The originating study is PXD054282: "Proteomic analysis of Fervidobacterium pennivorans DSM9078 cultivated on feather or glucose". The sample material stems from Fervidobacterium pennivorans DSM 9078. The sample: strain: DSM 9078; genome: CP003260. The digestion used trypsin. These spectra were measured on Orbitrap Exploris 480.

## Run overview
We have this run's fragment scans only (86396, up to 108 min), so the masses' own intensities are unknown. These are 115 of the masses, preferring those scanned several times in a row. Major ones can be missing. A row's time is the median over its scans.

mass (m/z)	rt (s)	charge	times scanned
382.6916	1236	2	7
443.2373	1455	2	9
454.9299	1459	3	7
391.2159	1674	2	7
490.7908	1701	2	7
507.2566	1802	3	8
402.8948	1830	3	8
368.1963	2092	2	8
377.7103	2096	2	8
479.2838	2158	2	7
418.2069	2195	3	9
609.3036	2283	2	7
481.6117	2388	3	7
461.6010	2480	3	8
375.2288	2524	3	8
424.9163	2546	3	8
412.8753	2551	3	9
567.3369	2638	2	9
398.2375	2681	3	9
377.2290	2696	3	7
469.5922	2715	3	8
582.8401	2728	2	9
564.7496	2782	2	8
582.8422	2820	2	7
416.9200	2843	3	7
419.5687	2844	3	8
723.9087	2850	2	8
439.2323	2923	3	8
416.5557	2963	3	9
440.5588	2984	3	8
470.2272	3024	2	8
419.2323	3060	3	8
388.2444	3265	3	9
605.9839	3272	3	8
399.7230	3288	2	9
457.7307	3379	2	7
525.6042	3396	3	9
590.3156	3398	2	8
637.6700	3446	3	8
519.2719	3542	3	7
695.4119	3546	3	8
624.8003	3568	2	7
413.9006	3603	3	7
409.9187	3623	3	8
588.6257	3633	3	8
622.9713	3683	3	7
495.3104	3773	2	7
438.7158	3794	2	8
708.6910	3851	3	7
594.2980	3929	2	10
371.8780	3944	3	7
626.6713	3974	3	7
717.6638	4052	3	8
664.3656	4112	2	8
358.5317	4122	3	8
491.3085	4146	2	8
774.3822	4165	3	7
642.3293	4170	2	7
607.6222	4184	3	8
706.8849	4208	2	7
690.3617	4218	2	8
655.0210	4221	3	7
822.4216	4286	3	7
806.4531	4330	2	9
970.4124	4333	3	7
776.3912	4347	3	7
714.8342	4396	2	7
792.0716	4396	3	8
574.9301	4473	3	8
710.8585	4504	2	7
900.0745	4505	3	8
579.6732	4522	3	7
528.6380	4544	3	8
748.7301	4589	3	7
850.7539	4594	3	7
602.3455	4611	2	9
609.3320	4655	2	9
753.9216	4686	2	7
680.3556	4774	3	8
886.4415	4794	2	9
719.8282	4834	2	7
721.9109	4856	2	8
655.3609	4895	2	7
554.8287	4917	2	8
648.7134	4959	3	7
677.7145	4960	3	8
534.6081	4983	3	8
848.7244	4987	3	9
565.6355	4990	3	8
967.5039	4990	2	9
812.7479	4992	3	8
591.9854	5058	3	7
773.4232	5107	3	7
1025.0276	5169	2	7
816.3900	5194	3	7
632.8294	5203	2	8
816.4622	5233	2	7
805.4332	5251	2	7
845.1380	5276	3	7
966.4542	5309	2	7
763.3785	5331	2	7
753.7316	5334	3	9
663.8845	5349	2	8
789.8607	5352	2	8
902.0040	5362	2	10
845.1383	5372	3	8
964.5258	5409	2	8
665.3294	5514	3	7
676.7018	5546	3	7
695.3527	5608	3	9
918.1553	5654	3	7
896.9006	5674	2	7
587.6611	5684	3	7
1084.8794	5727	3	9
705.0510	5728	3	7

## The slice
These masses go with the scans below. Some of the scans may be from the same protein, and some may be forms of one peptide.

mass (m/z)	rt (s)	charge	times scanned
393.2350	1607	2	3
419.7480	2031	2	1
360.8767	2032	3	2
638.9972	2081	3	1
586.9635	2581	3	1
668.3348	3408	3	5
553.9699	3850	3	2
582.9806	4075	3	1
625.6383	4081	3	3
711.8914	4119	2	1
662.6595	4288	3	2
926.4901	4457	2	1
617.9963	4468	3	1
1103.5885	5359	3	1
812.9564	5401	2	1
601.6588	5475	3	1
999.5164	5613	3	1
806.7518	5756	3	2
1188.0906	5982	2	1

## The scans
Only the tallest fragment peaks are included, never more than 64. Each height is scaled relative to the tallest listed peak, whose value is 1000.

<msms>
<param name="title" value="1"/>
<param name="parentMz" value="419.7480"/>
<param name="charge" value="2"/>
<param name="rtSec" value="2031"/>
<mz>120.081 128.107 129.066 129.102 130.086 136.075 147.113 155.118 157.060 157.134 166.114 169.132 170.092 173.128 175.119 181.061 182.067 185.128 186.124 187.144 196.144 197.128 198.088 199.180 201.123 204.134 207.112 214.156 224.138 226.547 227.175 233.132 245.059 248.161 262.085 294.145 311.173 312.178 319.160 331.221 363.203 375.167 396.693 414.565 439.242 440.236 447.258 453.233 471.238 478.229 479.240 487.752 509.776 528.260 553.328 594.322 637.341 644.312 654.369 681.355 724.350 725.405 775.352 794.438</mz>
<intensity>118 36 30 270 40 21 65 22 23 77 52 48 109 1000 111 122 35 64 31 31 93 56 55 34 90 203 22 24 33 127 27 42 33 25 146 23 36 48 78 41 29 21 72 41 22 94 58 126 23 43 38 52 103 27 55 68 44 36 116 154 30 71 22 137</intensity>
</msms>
Labelled peaks:
175.119,y1 +R
312.178,y2 +H
440.236,y3 +Q
654.369,y5 +TI
725.405,y6 +A
363.203,y6++
185.128,b2 +LA
637.341,y5-NH3
157.134,a2
Rank 1: LATIQHR
Match confidence: highly likely, 85%

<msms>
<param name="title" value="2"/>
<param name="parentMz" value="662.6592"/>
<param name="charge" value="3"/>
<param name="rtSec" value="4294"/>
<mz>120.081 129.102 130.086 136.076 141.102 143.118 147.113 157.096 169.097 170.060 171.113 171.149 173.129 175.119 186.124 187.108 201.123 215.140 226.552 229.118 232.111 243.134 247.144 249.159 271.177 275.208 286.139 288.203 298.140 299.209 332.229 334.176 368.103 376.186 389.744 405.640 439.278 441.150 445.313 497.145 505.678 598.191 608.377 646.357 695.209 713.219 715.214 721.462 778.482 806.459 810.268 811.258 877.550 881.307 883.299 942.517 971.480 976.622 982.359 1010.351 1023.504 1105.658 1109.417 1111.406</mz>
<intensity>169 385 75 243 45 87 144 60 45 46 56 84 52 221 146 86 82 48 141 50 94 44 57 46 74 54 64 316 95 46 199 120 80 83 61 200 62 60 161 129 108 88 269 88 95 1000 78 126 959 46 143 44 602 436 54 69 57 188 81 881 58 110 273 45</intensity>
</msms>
Labelled peaks:
147.113,y1 +K
275.208,y2 +K
332.229,y3 +G
445.313,y4 +I
608.377,y5 +Y
721.462,y6 +I
778.482,y7 +G
389.744,y7++
877.550,y8 +V
439.278,y8++
976.622,y9 +V
1105.658,y10 +E
368.103,b3 +C[Pyro-carbamidomethyl]SH
497.145,b4 +E
598.191,b5 +T
713.219,b6 +D
810.268,b7 +P
405.640,b7++
881.307,b8 +A
1010.351,b9 +E
505.678,b9++
1109.417,b10 +V
129.102,y1-H2O
130.086,y1-NH3
695.209,b6-H2O
982.359,a9
141.102,PA-CO internal
143.118,GI-CO internal
157.096,VG internal
169.097,PA internal
171.113,GI internal
186.124,GK internal
201.123,EV-CO internal
229.118,EV internal
298.140,PAE internal
299.209,IGK internal
334.176,GIY internal
136.076,Imm-Y
Rank 1: C[Pyro-carbamidomethyl]SHETDPAEVVGIYIGKK
Match confidence: more likely than not, 70%

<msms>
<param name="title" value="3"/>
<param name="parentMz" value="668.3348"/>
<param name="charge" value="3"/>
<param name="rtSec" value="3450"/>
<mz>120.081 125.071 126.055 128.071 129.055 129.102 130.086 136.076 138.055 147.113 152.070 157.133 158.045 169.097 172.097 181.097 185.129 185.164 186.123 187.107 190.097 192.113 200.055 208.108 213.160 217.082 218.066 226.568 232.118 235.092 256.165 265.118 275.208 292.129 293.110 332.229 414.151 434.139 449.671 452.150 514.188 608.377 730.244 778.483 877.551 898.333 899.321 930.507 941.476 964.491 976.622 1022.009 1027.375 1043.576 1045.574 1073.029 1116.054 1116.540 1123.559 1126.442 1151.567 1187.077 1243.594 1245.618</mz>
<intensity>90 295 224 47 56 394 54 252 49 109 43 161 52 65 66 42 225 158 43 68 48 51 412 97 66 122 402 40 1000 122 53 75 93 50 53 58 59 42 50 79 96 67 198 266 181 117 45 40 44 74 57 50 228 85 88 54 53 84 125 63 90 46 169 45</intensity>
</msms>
Labelled peaks:
147.113,y1 +K
275.208,y2 +K
332.229,y3 +G
608.377,y5 +YI
778.483,y7 +GI
877.551,y8 +V
976.622,y9 +V
730.244,b6
414.151,b7++ +P
898.333,b8 +A
449.671,b8++
1027.375,b9 +E
514.188,b9++
1126.442,b10 +V
129.102,y1-H2O
130.086,y1-NH3
256.165,VVG internal
136.076,Imm-Y
Rank 1: C[Carbamidomethyl]SHETDPAEVVGIYIGKK
Match confidence: almost certain, 99%

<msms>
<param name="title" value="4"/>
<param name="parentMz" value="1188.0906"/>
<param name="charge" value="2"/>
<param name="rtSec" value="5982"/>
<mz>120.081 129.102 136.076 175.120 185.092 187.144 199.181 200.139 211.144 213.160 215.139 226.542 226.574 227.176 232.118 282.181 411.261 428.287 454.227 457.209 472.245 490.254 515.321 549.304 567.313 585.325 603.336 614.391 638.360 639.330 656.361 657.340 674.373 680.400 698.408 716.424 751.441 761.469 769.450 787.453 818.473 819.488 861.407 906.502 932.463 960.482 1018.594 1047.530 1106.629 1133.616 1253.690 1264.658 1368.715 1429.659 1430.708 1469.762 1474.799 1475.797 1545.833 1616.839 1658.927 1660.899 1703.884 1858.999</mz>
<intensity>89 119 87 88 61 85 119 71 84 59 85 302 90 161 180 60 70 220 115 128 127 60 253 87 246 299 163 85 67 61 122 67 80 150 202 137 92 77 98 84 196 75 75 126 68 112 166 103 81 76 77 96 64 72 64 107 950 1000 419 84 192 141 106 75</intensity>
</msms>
Labelled peaks:
175.120,y1 +R
906.502,y8
1106.629,y10 +SI
1253.690,y11 +F
1368.715,y12 +D
1469.762,y13 +T
1616.839,y14 +F
1703.884,y15 +S
215.139,b2 +TI
187.144,a2
120.081,Imm-F
Rank 1: TIDNDLSFTDFSIGFITALER
Match confidence: highly likely, 90%

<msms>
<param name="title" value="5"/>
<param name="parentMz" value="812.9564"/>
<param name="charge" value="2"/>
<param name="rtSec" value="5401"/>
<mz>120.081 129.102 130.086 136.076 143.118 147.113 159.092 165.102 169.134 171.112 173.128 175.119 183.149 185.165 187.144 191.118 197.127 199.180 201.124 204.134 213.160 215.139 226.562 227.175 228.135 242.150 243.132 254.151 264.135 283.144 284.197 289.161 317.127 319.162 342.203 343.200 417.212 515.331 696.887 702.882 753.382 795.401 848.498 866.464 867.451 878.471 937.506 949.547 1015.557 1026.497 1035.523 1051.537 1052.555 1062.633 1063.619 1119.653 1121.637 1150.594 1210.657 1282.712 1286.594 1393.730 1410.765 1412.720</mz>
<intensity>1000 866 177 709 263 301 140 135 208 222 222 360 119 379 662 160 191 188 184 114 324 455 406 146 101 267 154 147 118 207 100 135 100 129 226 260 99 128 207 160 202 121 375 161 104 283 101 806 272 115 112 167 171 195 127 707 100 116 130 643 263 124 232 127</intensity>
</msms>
Labelled peaks:
175.119,y1 +R
289.161,y3 +GG
515.331,y5 +IL
848.498,y8 +GYI
949.547,y9 +T
1062.633,y10 +I
1119.653,y11 +G
1282.712,y12 +Y
1410.765,y13 +Q
215.139,b2 +TI
343.200,b3 +Q
1393.730,y13-NH3
696.887,y13-H2O++
197.127,b2-H2O
187.144,a2
228.135,LGG internal
284.197,ILG internal
136.076,Imm-Y
Rank 1: TIQYGITGYIILGGR
Match confidence: almost certain, 99%
Apparently also in the isolation window: IVEMVNAIFSGDISK, 2+, precursor 811.93. Ions: y1 147.113, b2 213.160, b3 342.203, y7 753.382, y8 866.464, y10 1051.537

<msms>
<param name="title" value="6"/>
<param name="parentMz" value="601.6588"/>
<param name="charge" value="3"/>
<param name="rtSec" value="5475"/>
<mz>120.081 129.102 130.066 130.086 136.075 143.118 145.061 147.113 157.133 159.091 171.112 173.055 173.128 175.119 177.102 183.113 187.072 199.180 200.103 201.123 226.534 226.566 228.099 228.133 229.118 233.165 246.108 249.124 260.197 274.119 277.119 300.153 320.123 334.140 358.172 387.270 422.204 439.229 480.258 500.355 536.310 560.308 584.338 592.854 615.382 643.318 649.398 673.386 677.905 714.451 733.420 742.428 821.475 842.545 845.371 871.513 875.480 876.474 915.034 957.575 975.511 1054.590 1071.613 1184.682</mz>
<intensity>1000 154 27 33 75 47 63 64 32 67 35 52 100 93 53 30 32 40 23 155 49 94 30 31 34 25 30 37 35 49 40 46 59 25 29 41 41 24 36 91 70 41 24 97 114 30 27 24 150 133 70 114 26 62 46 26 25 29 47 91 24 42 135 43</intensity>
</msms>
Labelled peaks:
175.119,y1 +R
387.270,y3 +LV
500.355,y4 +I
615.382,y5 +D
714.451,y6 +V
842.545,y7 +K
957.575,y8 +D
1071.613,y9 +N
536.310,y9++
592.854,y10++ +L
649.398,y11++ +L
677.905,y12++ +G
742.428,y13++ +E
173.055,b2 +DG
320.123,b3 +F
1054.590,y9-NH3
584.338,y10-NH3++
733.420,y13-H2O++
145.061,a2
143.118,GL-CO internal
171.112,GL internal
187.072,EG internal
201.123,DI-CO internal
228.133,LN internal
229.118,DI internal
249.124,FE-CO internal
277.119,FE internal
300.153,EGL internal
334.140,GFE internal
358.172,NDK internal
120.081,Imm-F
Rank 1: DGFEGLLNDKVDILVR
Match confidence: almost certain, 99%

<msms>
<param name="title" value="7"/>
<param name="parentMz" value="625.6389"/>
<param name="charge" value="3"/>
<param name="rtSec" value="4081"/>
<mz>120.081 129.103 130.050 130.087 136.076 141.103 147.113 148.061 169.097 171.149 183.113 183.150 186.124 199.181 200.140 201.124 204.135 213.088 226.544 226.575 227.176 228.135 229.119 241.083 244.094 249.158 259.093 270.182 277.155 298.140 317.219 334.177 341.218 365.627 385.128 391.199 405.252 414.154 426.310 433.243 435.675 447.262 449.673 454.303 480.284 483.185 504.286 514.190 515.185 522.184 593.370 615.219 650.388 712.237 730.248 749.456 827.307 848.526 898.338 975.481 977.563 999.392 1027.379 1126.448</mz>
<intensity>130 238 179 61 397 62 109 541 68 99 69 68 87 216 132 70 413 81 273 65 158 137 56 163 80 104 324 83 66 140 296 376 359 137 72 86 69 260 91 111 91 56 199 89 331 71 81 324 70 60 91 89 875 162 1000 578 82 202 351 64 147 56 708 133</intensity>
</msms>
Compared with scan 3, this peptide measures about 128.09 Da lighter. The peaks in common include that scan's b6, b7++, b8, b8++, b9, b9++, b10 and y1. Shifted by that mass: scan 3's y3 to 204.135 (y2 here), y5 to 480.284 (y4 here), y7 to 650.388 (y6 here), y8 to 749.456 (y7 here), y9 to 848.526 (y8 here).
Labelled peaks:
147.113,y1 +K
204.135,y2 +G
317.219,y3 +I
480.284,y4 +Y
593.370,y5 +I
650.388,y6 +G
749.456,y7 +V
848.526,y8 +V
977.563,y9 +E
385.128,b3 +C[Carbamidomethyl]SH
615.219,b5 +ET
730.248,b6 +D
365.627,b6++
827.307,b7 +P
414.154,b7++
898.338,b8 +A
449.673,b8++
1027.379,b9 +E
514.190,b9++
1126.448,b10 +V
129.103,y1-H2O
130.087,y1-NH3
186.124,y2-H2O
712.237,b6-H2O
999.392,a9
141.103,PA-CO internal
169.097,PA internal
201.124,EV-CO internal
213.088,DP internal
229.119,EV internal
249.158,IY-CO internal
270.182,VGI internal
277.155,IY internal
298.140,PAE internal
334.177,GIY internal
433.243,VGIY internal
447.262,GIYI internal
483.185,HETD internal
136.076,Imm-Y
Rank 1: C[Carbamidomethyl]SHETDPAEVVGIYIGK
Match confidence: almost certain, 99%

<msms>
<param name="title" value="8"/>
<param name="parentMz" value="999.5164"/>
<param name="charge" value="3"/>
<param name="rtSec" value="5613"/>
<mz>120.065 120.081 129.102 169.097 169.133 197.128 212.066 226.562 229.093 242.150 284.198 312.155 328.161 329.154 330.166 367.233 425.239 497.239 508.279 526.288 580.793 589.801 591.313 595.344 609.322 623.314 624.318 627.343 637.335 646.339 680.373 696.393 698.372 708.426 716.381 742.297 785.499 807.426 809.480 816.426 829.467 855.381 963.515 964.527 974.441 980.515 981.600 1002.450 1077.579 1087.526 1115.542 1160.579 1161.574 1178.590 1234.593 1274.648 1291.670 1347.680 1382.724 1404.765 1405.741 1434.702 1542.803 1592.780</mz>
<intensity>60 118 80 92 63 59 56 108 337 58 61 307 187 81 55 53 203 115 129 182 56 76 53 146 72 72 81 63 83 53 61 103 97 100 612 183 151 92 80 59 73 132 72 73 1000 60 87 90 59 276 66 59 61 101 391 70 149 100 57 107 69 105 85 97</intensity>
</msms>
Labelled peaks:
120.065,y1 +T
974.441,y8
1087.526,y9 +I
1234.593,y10 +F
1347.680,y11 +L
1434.702,y12 +S
1592.780,y14 +GT
229.093,b2 +NN
328.161,b3 +V
1178.590,b12
589.801,b12++
1291.670,b13 +I
646.339,b13++
1404.765,b14 +L
330.166,y3-H2O
212.066,b2-NH3
680.373,b7-H2O
1160.579,b12-H2O
1161.574,b12-NH3
580.793,b12-H2O++
1274.648,b13-NH3
637.335,b13-H2O++
816.426,b17-H2O++
284.198,GIL internal
742.297,PERDED internal
120.081,Imm-F
Rank 1: NNVSGILHQGGTILGTSLFIPERDEDLT
Match confidence: almost certain, 99%

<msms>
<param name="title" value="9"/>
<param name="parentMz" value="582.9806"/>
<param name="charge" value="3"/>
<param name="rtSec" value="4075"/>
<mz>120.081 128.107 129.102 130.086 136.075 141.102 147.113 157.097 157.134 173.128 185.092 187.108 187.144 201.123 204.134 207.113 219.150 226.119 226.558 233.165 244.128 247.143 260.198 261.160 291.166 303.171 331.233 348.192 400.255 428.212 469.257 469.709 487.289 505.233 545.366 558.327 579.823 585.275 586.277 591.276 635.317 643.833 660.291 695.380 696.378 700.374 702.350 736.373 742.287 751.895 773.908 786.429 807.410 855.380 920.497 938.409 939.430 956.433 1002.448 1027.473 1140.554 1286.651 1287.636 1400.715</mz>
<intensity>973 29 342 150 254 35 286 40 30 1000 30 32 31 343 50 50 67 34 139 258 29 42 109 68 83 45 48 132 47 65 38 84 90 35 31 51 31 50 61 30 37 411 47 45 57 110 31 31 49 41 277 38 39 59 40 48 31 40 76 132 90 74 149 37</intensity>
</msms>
Labelled peaks:
147.113,y1 +K
260.198,y2 +I
331.233,y3 +A
545.366,y5 +LT
1286.651,y11
643.833,y11++
700.374,y12++ +I
773.908,y13++ +F
201.123,b2 +SL
348.192,b3 +F
558.327,b5 +IP
129.102,y1-H2O
130.086,y1-NH3
635.317,y11-NH3++
173.128,a2
233.165,LF-CO internal
261.160,LF internal
120.081,Imm-F
Rank 1: SLFIPERDEDLTAIK
Match confidence: almost certain, 99%

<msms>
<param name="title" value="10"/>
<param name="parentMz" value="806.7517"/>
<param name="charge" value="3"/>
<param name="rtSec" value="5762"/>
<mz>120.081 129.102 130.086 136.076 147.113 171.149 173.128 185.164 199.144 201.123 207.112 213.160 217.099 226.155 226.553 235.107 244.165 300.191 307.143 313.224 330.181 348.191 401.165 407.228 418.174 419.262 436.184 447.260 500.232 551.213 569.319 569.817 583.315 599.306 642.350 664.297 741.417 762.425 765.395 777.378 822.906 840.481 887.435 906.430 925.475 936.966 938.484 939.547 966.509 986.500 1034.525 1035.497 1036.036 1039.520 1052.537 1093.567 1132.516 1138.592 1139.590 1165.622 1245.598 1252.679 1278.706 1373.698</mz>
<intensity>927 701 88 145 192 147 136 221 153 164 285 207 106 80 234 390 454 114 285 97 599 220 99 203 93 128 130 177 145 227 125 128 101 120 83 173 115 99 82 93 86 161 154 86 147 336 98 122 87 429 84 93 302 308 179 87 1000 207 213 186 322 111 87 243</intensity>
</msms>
Labelled peaks:
147.113,y1 +K
307.143,y2 +C[Carbamidomethyl]
436.184,y3 +E
551.213,y4 +D
664.297,y5 +I
777.378,y6 +I
906.430,y7 +E
1132.516,y9 +PE
1245.598,y10 +L
1373.698,y11 +K
765.395,y13++ +GV
822.906,y14++ +D
887.435,y15++ +E
936.966,y16++ +V
986.500,y17++ +V
1036.036,y18++ +V
235.107,b2 +FS
348.191,b3 +I
447.260,b4 +V
129.102,y1-H2O
130.086,y1-NH3
418.174,y3-H2O
217.099,b2-H2O
330.181,b3-H2O
207.112,a2
419.262,a4
171.149,VV-CO internal
173.128,SI-CO internal
185.164,IV-CO internal
199.144,VV internal
201.123,SI internal
213.160,IV internal
300.191,SIV internal
401.165,VEDG internal
120.081,Imm-F
Rank 1: FSIVVVEDGVKLPEEIIDEC[Carbamidomethyl]K
Match confidence: almost certain, 99%
Apparently also in the isolation window: KAIKDFFDSILVNYNQLYPK, 3+, precursor 806.10. Ions: y2 244.165, b3 313.224, y3 407.228, y7 925.475, y8 1039.520, b9 1052.537, y9 1138.592, b10 1165.622, b11 1278.706

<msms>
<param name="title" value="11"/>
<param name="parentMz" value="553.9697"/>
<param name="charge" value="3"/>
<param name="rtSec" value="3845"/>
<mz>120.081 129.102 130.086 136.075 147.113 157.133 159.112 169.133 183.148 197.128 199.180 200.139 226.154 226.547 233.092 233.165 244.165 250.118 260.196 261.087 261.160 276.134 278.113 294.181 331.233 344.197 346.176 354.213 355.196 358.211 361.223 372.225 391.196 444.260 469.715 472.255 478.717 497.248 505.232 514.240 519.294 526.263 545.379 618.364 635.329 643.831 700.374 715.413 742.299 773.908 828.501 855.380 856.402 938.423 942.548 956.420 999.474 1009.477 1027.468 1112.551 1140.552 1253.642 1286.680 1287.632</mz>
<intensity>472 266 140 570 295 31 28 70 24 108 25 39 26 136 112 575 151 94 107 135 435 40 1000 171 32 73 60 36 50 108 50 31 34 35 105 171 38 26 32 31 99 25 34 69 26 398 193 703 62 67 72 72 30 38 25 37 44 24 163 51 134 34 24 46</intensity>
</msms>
Compared with scan 9, this peptide measures about 87.03 Da lighter. Recurring here: scan 9's y1, y2, y3, y11++, y12++ and y13++. Shifted by that mass: that scan's b3 to 261.160 (b2 here).
Labelled peaks:
147.113,y1 +K
260.196,y2 +I
331.233,y3 +A
643.831,y11++
700.374,y12++ +I
773.908,y13++ +F
261.160,b2 +LF
129.102,y1-H2O
130.086,y1-NH3
233.165,a2
358.211,FIP internal
742.299,PERDED internal
120.081,Imm-F
Rank 1: LFIPERDEDLTAIK
Match confidence: highly likely, 90%

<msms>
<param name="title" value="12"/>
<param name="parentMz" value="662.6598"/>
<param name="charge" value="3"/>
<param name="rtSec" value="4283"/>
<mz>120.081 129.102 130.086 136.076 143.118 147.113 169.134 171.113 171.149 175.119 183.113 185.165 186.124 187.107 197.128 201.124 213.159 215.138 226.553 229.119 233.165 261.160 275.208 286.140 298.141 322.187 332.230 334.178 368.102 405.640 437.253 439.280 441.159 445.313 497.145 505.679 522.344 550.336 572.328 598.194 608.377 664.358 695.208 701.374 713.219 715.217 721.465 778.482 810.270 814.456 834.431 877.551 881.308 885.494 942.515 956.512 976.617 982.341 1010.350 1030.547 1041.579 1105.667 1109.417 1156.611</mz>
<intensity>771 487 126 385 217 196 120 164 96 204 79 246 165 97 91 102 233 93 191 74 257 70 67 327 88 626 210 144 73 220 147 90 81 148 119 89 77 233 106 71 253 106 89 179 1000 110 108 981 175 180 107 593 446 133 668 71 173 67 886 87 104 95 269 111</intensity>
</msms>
Compared with scan 3, the neutral mass is about 17.02 Da lighter. Shared peaks include that scan's y1, y2, y3, y5, y7, y8 and y9. Moved by the same mass, divided by the ion's charge: that scan's b6 to 713.219, b7++ to 405.640, b8 to 881.308, b8++ to 441.159, b9 to 1010.350.
Labelled peaks:
147.113,y1 +K
275.208,y2 +K
332.230,y3 +G
445.313,y4 +I
608.377,y5 +Y
721.465,y6 +I
778.482,y7 +G
877.551,y8 +V
439.280,y8++
976.617,y9 +V
1105.667,y10 +E
368.102,b3 +C[Pyro-carbamidomethyl]SH
497.145,b4 +E
598.194,b5 +T
713.219,b6 +D
810.270,b7 +P
405.640,b7++
881.308,b8 +A
441.159,b8++
1010.350,b9 +E
505.679,b9++
1109.417,b10 +V
129.102,y1-H2O
130.086,y1-NH3
695.208,b6-H2O
143.118,GI-CO internal
171.113,GI internal
186.124,GK internal
201.124,EV-CO internal
229.119,EV internal
298.141,PAE internal
334.178,GIY internal
136.076,Imm-Y
Rank 1: C[Pyro-carbamidomethyl]SHETDPAEVVGIYIGKK
Match confidence: more likely than not, 70%

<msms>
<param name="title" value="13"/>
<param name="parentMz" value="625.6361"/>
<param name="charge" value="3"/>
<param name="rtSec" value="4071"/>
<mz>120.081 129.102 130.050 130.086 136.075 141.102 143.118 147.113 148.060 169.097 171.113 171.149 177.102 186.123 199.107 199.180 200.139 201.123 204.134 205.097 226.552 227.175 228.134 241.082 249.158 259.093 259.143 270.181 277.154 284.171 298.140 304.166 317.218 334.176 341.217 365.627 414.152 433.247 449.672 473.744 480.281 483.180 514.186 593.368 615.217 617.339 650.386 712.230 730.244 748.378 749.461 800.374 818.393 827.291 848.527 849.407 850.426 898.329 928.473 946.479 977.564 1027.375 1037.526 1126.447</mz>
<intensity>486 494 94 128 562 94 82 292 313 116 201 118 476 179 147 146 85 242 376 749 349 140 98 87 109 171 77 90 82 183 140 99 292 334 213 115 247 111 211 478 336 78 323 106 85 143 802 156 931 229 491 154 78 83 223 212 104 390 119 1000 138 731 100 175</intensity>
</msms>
Same precursor as scan 7 and at about the same time. Shared peaks include that scan's y2, y3, y4, y5, y6, y7, y8 and y9.
Labelled peaks:
147.113,y1 +K
204.134,y2 +G
317.218,y3 +I
480.281,y4 +Y
593.368,y5 +I
650.386,y6 +G
749.461,y7 +V
848.527,y8 +V
977.564,y9 +E
615.217,b5
730.244,b6 +D
365.627,b6++
827.291,b7 +P
414.152,b7++
898.329,b8 +A
449.672,b8++
1027.375,b9 +E
514.186,b9++
1126.447,b10 +V
129.102,y1-H2O
130.086,y1-NH3
186.123,y2-H2O
712.230,b6-H2O
141.102,PA-CO internal
143.118,GI-CO internal
169.097,PA internal
171.113,GI internal
249.158,IY-CO internal
270.181,VGI internal
277.154,IY internal
298.140,PAE internal
334.176,GIY internal
433.247,VGIY internal
483.180,HETD internal
136.075,Imm-Y
Rank 1: C[Carbamidomethyl]SHETDPAEVVGIYIGK
Match confidence: almost certain, 99%

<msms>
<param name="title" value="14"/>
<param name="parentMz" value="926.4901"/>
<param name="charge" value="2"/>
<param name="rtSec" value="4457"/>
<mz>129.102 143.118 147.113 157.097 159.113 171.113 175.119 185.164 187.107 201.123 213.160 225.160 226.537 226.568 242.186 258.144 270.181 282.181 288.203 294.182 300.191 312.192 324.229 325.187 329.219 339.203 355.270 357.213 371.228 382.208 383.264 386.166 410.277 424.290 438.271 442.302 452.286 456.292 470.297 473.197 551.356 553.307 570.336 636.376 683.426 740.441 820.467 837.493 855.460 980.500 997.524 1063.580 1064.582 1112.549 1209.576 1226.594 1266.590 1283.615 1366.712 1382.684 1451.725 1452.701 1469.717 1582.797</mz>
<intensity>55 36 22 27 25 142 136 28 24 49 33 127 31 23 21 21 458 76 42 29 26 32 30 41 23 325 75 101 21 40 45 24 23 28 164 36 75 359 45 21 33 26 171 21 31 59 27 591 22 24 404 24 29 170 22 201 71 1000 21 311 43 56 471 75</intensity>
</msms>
Labelled peaks:
175.119,y1 +R
288.203,y2 +I
456.292,y4 +PA
570.336,y5 +N
683.426,y6 +L
837.493,y8 +PG
997.524,y9 +C[Carbamidomethyl]
1226.594,y11 +ND
1283.615,y12 +G
1382.684,y13 +V
1469.717,y14 +S
1582.797,y15 +L
171.113,b2 +IG
270.181,b3 +V
383.264,b4 +L
470.297,b5 +S
855.460,b9
1112.549,b11 +C[Carbamidomethyl]P
553.307,y5-NH3
820.467,y8-NH3
980.500,y9-NH3
1209.576,y11-NH3
1266.590,y12-NH3
1452.701,y14-NH3
452.286,b5-H2O
551.356,b6-H2O
143.118,a2
242.186,a3
355.270,a4
442.302,a5
129.102,GV-CO internal
157.097,GV internal
159.113,SV-CO internal
185.164,VL-CO internal
187.107,SV internal
201.123,LS internal
213.160,VL internal
282.181,PAI internal
300.191,VLS internal
325.187,LNP internal
357.213,GVLS internal
382.208,PGLN internal
386.166,VGND internal
Rank 1: IGVLSVGNDC[Carbamidomethyl]PGLNPAIR
Match confidence: almost certain, 99%

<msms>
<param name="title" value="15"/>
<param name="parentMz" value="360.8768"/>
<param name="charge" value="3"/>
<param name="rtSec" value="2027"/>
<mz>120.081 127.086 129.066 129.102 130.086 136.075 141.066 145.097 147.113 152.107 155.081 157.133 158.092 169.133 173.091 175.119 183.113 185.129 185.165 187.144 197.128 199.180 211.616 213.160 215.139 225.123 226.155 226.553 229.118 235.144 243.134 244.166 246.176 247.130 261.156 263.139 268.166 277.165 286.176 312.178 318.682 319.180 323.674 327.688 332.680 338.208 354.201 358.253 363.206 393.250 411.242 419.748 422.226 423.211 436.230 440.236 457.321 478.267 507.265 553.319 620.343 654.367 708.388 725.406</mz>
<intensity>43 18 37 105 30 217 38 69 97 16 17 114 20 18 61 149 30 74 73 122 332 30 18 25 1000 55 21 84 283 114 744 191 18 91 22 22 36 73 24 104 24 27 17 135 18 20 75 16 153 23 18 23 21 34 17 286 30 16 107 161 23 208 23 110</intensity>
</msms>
Against scan 1, this peptide measures about 242.13 Da heavier. Shared peaks include scan 1's y1, y2, y3, y5, y6 and y6++.
Labelled peaks:
175.119,y1 +R
312.178,y2 +H
440.236,y3 +Q
553.319,y4 +I
277.165,y4++
654.367,y5 +T
327.688,y5++
725.406,y6 +A
363.206,y6++
419.748,y7++ +L
243.134,b2 +EL
158.092,y1-NH3
422.226,y3-H2O
423.211,y3-NH3
318.682,y5-H2O++
354.201,y6-H2O++
225.123,b2-H2O
338.208,b3-H2O
215.139,a2
145.097,AT-CO internal
155.081,AT-H2O internal
157.133,LA-CO internal
173.091,AT internal
185.129,LA internal
268.166,LAT-H2O internal
286.176,LAT internal
Rank 1: ELLATIQHR
Match confidence: almost certain, 99%

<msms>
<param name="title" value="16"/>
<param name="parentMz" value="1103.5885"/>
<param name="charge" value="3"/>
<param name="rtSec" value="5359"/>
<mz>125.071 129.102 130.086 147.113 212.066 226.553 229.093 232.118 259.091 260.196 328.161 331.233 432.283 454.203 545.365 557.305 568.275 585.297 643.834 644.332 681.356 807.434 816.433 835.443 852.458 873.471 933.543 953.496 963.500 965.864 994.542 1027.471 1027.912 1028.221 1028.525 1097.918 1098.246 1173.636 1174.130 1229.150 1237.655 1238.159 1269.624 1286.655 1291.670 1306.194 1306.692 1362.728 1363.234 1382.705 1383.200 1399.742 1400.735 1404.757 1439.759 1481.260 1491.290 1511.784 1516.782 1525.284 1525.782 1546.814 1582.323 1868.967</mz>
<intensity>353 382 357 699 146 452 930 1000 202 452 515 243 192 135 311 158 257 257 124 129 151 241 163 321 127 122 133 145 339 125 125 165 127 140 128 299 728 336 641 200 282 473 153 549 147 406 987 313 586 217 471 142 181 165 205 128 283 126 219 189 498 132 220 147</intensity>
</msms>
Against scan 8, the neutral mass is about 312.22 Da heavier. Recurring here: scan 8's b2, b3, b13 and b14. Moved by the same mass: that scan's y1 to 432.283 (y4 here), y8 to 1286.655 (y11 here), y9 to 1399.742 (y12 here), y10 to 1546.814 (y13 here).
Labelled peaks:
147.113,y1 +K
260.196,y2 +I
331.233,y3 +A
432.283,y4 +T
545.365,y5 +L
1286.655,y11
643.834,y11++
1399.742,y12 +I
1546.814,y13 +F
1173.636,y22++
1237.655,y23++ +Q
1306.194,y24++ +H
1362.728,y25++ +L
1491.290,y28++ +SGI
229.093,b2 +NN
328.161,b3 +V
585.297,b6 +SGI
835.443,b8 +LH
963.500,b9 +Q
1291.670,b13
1404.757,b14 +L
1382.705,b26++
1525.284,b29++ +LTA
129.102,y1-H2O
130.086,y1-NH3
1269.624,y11-NH3
1229.150,y23-NH3++
212.066,b2-NH3
454.203,b5-H2O
568.275,b6-NH3
681.356,b7-NH3
816.433,b17-H2O++
1481.260,b28-NH3++
1516.782,b29-NH3++
557.305,a6
1097.918,prec-NH3+++
644.332,y11++ isotope
1098.246,prec-NH3+++ isotope
1174.130,y22++ isotope
1238.159,y23++ isotope
1306.692,y24++ isotope
1363.234,y25++ isotope
1383.200,b26++ isotope
1400.735,y12 isotope
1525.782,b29++ isotope
Rank 1: NNVSGILHQGGTILGTSLFIPERDEDLTAIK
Match confidence: almost certain, 99%

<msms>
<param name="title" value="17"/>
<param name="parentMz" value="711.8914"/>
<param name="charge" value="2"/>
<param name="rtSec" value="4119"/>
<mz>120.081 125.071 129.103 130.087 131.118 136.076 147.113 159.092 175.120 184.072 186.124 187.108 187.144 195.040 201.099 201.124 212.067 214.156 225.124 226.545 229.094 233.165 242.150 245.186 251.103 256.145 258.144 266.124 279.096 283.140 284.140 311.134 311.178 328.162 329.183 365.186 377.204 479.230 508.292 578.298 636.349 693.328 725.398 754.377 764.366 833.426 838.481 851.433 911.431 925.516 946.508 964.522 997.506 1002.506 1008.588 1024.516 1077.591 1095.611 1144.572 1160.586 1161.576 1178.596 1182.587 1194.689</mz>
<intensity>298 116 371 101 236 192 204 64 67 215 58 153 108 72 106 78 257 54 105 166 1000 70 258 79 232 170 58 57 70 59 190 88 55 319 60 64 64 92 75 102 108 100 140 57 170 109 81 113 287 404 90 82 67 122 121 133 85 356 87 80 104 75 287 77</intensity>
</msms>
Compared with scan 8, the neutral mass is about 1573.76 Da lighter. Recurring here: scan 8's b2, b3 and b12.
Labelled peaks:
245.186,y2 +IL
725.398,y7
838.481,y8 +L
1008.588,y10 +GI
1095.611,y11 +S
1194.689,y12 +V
229.094,b2 +NN
328.162,b3 +V
1178.596,b12
212.067,b2-NH3
311.134,b3-NH3
1002.506,b10-H2O
1160.586,b12-H2O
1161.576,b12-NH3
201.099,a2
258.144,SGI internal
329.183,GGTI internal
Rank 1: NNVSGILHQGGTIL
Match confidence: more likely than not, 80%

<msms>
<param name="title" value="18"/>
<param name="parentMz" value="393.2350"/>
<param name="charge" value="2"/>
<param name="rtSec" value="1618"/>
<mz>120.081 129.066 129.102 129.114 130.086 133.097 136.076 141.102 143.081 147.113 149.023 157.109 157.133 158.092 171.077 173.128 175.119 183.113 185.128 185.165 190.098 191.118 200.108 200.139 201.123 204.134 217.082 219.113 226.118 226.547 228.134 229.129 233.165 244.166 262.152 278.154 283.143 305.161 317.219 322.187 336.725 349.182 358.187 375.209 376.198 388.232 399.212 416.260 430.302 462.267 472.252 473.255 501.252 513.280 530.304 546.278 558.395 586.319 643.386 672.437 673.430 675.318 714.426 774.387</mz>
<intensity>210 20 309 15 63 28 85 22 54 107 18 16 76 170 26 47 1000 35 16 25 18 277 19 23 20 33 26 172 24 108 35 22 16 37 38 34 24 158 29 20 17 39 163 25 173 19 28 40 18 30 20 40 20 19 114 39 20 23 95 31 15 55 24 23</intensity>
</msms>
Labelled peaks:
175.119,y1 +R
416.260,y3 +LQ
530.304,y4 +N
643.386,y5 +L
714.426,y6 +A
143.081,b2 +AA
157.109,y1-H2O
158.092,y1-NH3
513.280,y4-NH3
129.114,Imm-R
Rank 1: AALNLQR
Match confidence: almost certain, 98%

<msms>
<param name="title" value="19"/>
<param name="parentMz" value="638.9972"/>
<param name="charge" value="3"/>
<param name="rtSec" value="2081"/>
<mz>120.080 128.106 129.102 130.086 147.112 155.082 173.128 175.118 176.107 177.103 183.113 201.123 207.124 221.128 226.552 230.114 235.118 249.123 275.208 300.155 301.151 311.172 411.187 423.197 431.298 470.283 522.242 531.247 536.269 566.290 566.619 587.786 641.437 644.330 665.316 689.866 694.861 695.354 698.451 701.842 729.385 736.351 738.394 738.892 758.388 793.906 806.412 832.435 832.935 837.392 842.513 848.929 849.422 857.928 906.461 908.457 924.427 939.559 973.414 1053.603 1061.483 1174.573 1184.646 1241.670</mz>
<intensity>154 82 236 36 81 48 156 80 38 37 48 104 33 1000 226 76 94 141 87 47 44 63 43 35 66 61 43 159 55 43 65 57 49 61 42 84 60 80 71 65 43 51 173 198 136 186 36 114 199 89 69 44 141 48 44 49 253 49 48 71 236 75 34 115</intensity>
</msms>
Labelled peaks:
175.118,y1 +R
536.269,y4 +SHH
665.316,y5 +E
736.351,y6 +A
837.392,y7 +T
924.427,y8 +S
1061.483,y9 +H
531.247,y9++
1174.573,y10 +I
587.786,y10++
644.330,y11++ +I
701.842,y12++ +D
758.388,y13++ +L
793.906,y14++ +A
857.928,y15++ +Q
908.457,y16++ +T
201.123,b2 +VT
522.242,y9-H2O++
848.929,y15-H2O++
849.422,y15-NH3++
183.113,b2-H2O
311.172,b3-H2O
173.128,a2
300.155,ALD internal
301.151,TQA internal
Rank 1: VTQALDIIHSTAESHHR
Match confidence: almost certain, 99%
Apparently also in the isolation window: TFSTPHGMGGPGSGPIGVKK, 3+, precursor 638.00. Ions: y1 147.112, b2 249.123, y2 275.208, y4 431.298, y6 641.437, y7 698.451, y9 842.513, y10 939.559, b10 973.414, y12 1053.603, y13 1184.646, y14 1241.670

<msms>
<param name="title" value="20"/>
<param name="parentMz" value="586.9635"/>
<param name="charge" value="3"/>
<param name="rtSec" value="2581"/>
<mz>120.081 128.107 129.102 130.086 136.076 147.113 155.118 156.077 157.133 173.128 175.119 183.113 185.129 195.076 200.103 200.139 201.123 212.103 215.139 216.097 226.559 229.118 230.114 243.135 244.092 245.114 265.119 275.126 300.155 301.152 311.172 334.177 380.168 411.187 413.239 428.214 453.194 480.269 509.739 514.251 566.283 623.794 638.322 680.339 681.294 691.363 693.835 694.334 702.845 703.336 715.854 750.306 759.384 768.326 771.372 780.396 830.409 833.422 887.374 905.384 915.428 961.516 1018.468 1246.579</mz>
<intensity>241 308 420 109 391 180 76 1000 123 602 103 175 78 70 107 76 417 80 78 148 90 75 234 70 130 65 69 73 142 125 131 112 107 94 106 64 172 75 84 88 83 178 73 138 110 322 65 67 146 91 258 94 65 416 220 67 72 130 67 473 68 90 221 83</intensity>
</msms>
Compared with scan 19, the neutral mass is about 156.10 Da lighter. The peaks in common include that scan's b2. Shifted by that mass, divided by the ion's charge: scan 19's y4 to 380.168 (y3 here), y7 to 681.294 (y6 here), y8 to 768.326 (y7 here), y9 to 905.384 (y8 here), y9++ to 453.194 (y8++ here).
Labelled peaks:
156.077,y1 +H
380.168,y3 +SH
681.294,y6 +TAE
768.326,y7 +S
905.384,y8 +H
453.194,y8++
1018.468,y9 +I
509.739,y9++
566.283,y10++ +I
1246.579,y11 +D
623.794,y11++
680.339,y12++ +L
715.854,y13++ +A
830.409,y15++ +TQ
201.123,b2 +VT
275.126,y2-H2O
887.374,y8-H2O
771.372,y14-NH3++
183.113,b2-H2O
311.172,b3-H2O
173.128,a2
157.133,AL-CO internal
185.129,AL internal
200.103,QA internal
212.103,TQ-H2O internal
229.118,LD internal
230.114,TQ internal
300.155,ALD internal
301.152,TQA internal
413.239,ALDI internal
428.214,QALD internal
Rank 1: VTQALDIIHSTAESHH
Match confidence: almost certain, 99%

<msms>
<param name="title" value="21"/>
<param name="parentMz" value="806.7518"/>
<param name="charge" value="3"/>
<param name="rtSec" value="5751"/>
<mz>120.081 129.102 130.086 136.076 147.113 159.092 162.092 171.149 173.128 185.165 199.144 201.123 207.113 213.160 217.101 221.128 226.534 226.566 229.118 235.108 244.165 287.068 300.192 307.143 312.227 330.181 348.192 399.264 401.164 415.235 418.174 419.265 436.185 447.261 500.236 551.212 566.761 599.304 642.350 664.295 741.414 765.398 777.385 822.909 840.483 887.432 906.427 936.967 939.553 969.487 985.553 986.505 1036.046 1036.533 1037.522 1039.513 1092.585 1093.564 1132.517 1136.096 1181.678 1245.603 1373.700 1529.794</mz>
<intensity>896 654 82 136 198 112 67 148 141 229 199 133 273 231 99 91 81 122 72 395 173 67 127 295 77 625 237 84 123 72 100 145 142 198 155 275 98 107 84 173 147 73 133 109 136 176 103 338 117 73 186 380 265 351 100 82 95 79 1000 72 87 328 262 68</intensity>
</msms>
The same precursor as scan 10 and at about the same time. Shared peaks include that scan's y10, y11, y13++, y14++, y15++, y16++, y17++ and y18++.
Labelled peaks:
147.113,y1 +K
307.143,y2 +C[Carbamidomethyl]
436.185,y3 +E
551.212,y4 +D
664.295,y5 +I
777.385,y6 +I
906.427,y7 +E
1132.517,y9 +PE
566.761,y9++
1245.603,y10 +L
1373.700,y11 +K
1529.794,y13 +GV
765.398,y13++
822.909,y14++ +D
887.432,y15++ +E
936.967,y16++ +V
986.505,y17++ +V
1036.046,y18++ +V
1092.585,y19++ +I
1136.096,y20++ +S
235.108,b2 +FS
348.192,b3 +I
447.261,b4 +V
129.102,y1-H2O
130.086,y1-NH3
418.174,y3-H2O
217.101,b2-H2O
330.181,b3-H2O
207.113,a2
419.265,a4
171.149,VV-CO internal
173.128,SI-CO internal
185.165,IV-CO internal
199.144,VV internal
201.123,SI internal
213.160,IV internal
229.118,VE internal
300.192,SIV internal
312.227,IVV internal
399.264,SIVV internal
401.164,VEDG internal
120.081,Imm-F
Rank 1: FSIVVVEDGVKLPEEIIDEC[Carbamidomethyl]K
Match confidence: almost certain, 99%

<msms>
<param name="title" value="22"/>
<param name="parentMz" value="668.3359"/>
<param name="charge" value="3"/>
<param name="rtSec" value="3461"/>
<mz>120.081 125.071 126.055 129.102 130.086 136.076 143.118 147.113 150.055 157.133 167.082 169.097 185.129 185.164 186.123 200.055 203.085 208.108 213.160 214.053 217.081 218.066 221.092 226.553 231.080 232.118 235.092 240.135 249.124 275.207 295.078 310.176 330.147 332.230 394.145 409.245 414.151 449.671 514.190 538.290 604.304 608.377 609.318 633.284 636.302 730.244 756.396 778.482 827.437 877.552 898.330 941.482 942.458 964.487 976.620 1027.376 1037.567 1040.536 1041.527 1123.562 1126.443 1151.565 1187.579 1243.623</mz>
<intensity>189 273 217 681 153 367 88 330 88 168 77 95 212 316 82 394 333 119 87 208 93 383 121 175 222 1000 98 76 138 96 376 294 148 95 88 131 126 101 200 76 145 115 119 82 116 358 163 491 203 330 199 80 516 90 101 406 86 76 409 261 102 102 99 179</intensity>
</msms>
The same precursor as scan 3 and at about the same time. Shared peaks include scan 3's b10, y1, y2, y3, y5, y7, y8 and y9.
Labelled peaks:
147.113,y1 +K
275.207,y2 +K
332.230,y3 +G
608.377,y5 +YI
778.482,y7 +GI
877.552,y8 +V
976.620,y9 +V
730.244,b6
414.151,b7++ +P
898.330,b8 +A
449.671,b8++
1027.376,b9 +E
514.190,b9++
1126.443,b10 +V
129.102,y1-H2O
130.086,y1-NH3
136.076,Imm-Y
Rank 1: C[Carbamidomethyl]SHETDPAEVVGIYIGKK
Match confidence: almost certain, 99%

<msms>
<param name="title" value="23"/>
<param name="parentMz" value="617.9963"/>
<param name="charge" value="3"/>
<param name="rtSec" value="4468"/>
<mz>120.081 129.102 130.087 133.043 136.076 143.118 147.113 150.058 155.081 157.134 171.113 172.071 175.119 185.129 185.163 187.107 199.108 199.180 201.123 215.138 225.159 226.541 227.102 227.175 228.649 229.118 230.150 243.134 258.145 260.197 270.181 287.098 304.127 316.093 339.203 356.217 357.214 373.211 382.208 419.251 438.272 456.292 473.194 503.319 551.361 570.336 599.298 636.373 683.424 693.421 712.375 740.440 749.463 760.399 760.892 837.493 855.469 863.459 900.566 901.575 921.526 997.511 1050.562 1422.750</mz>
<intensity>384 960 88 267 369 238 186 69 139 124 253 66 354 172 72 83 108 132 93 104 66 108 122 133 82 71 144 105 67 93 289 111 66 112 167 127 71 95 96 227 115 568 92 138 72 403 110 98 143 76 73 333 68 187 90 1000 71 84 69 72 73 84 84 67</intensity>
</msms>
The same neutral mass as scan 14, in a different charge state and at about the same time. Shared peaks include scan 14's b2, b3, y1, y4, y5, y6 and y8.
Labelled peaks:
175.119,y1 +R
456.292,y4 +PAI
228.649,y4++
570.336,y5 +N
683.424,y6 +L
837.493,y8 +PG
419.251,y8++
171.113,b2 +IG
270.181,b3 +V
551.361,b6-H2O
143.118,a2
287.098,GND internal
357.214,GVLS internal
382.208,PGLN internal
133.043,Imm-C(cam)
Rank 1: IGVLSVGNDC[Carbamidomethyl]PGLNPAIR
Match confidence: almost certain, 98%

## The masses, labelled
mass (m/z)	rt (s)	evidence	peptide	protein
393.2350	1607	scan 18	AALNLQR	6-phosphofructokinase (H9UE75)
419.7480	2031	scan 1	LATIQHR	6-phosphofructokinase (H9UE75)
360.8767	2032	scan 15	ELLATIQHR	6-phosphofructokinase (H9UE75)
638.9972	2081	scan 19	VTQALDIIHSTAESHHR	6-phosphofructokinase (H9UE75)
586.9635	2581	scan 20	VTQALDIIHSTAESHH	6-phosphofructokinase (H9UE75)
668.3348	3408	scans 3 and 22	C[Carbamidomethyl]SHETDPAEVVGIYIGKK	6-phosphofructokinase (H9UE75)
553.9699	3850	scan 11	LFIPERDEDLTAIK	6-phosphofructokinase (H9UE75)
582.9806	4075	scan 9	SLFIPERDEDLTAIK	6-phosphofructokinase (H9UE75)
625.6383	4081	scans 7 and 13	C[Carbamidomethyl]SHETDPAEVVGIYIGK	6-phosphofructokinase (H9UE75)
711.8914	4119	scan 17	NNVSGILHQGGTIL (uncertain)	6-phosphofructokinase (H9UE75), if the peptide is right
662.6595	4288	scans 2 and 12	C[Pyro-carbamidomethyl]SHETDPAEVVGIYIGKK (uncertain)	6-phosphofructokinase (H9UE75), if the peptide is right
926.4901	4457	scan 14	IGVLSVGNDC[Carbamidomethyl]PGLNPAIR	6-phosphofructokinase (H9UE75)
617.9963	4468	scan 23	IGVLSVGNDC[Carbamidomethyl]PGLNPAIR	6-phosphofructokinase (H9UE75)
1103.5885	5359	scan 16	NNVSGILHQGGTILGTSLFIPERDEDLTAIK	6-phosphofructokinase (H9UE75)
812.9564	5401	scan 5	TIQYGITGYIILGGR	6-phosphofructokinase (H9UE75)
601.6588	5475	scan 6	DGFEGLLNDKVDILVR	6-phosphofructokinase (H9UE75)
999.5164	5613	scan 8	NNVSGILHQGGTILGTSLFIPERDEDLT	6-phosphofructokinase (H9UE75)
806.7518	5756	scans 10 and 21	FSIVVVEDGVKLPEEIIDEC[Carbamidomethyl]K	6-phosphofructokinase (H9UE75)
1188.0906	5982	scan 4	TIDNDLSFTDFSIGFITALER	6-phosphofructokinase (H9UE75)

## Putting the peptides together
- Scans 1, 3, 4, 5, 6, 7, 8, 9, 10, 11, 13, 14, 15, 16, 18, 19, 20, 21, 22 and 23: 16 peptides of 6-phosphofructokinase (Ferpe_1765, H9UE75). These scans cover residues 4-21, 39-85, 88-102, 107-113, 124-161, 199-207 and 214-252 of its 333 residues. Scans 2, 12 and 17 may belong here too.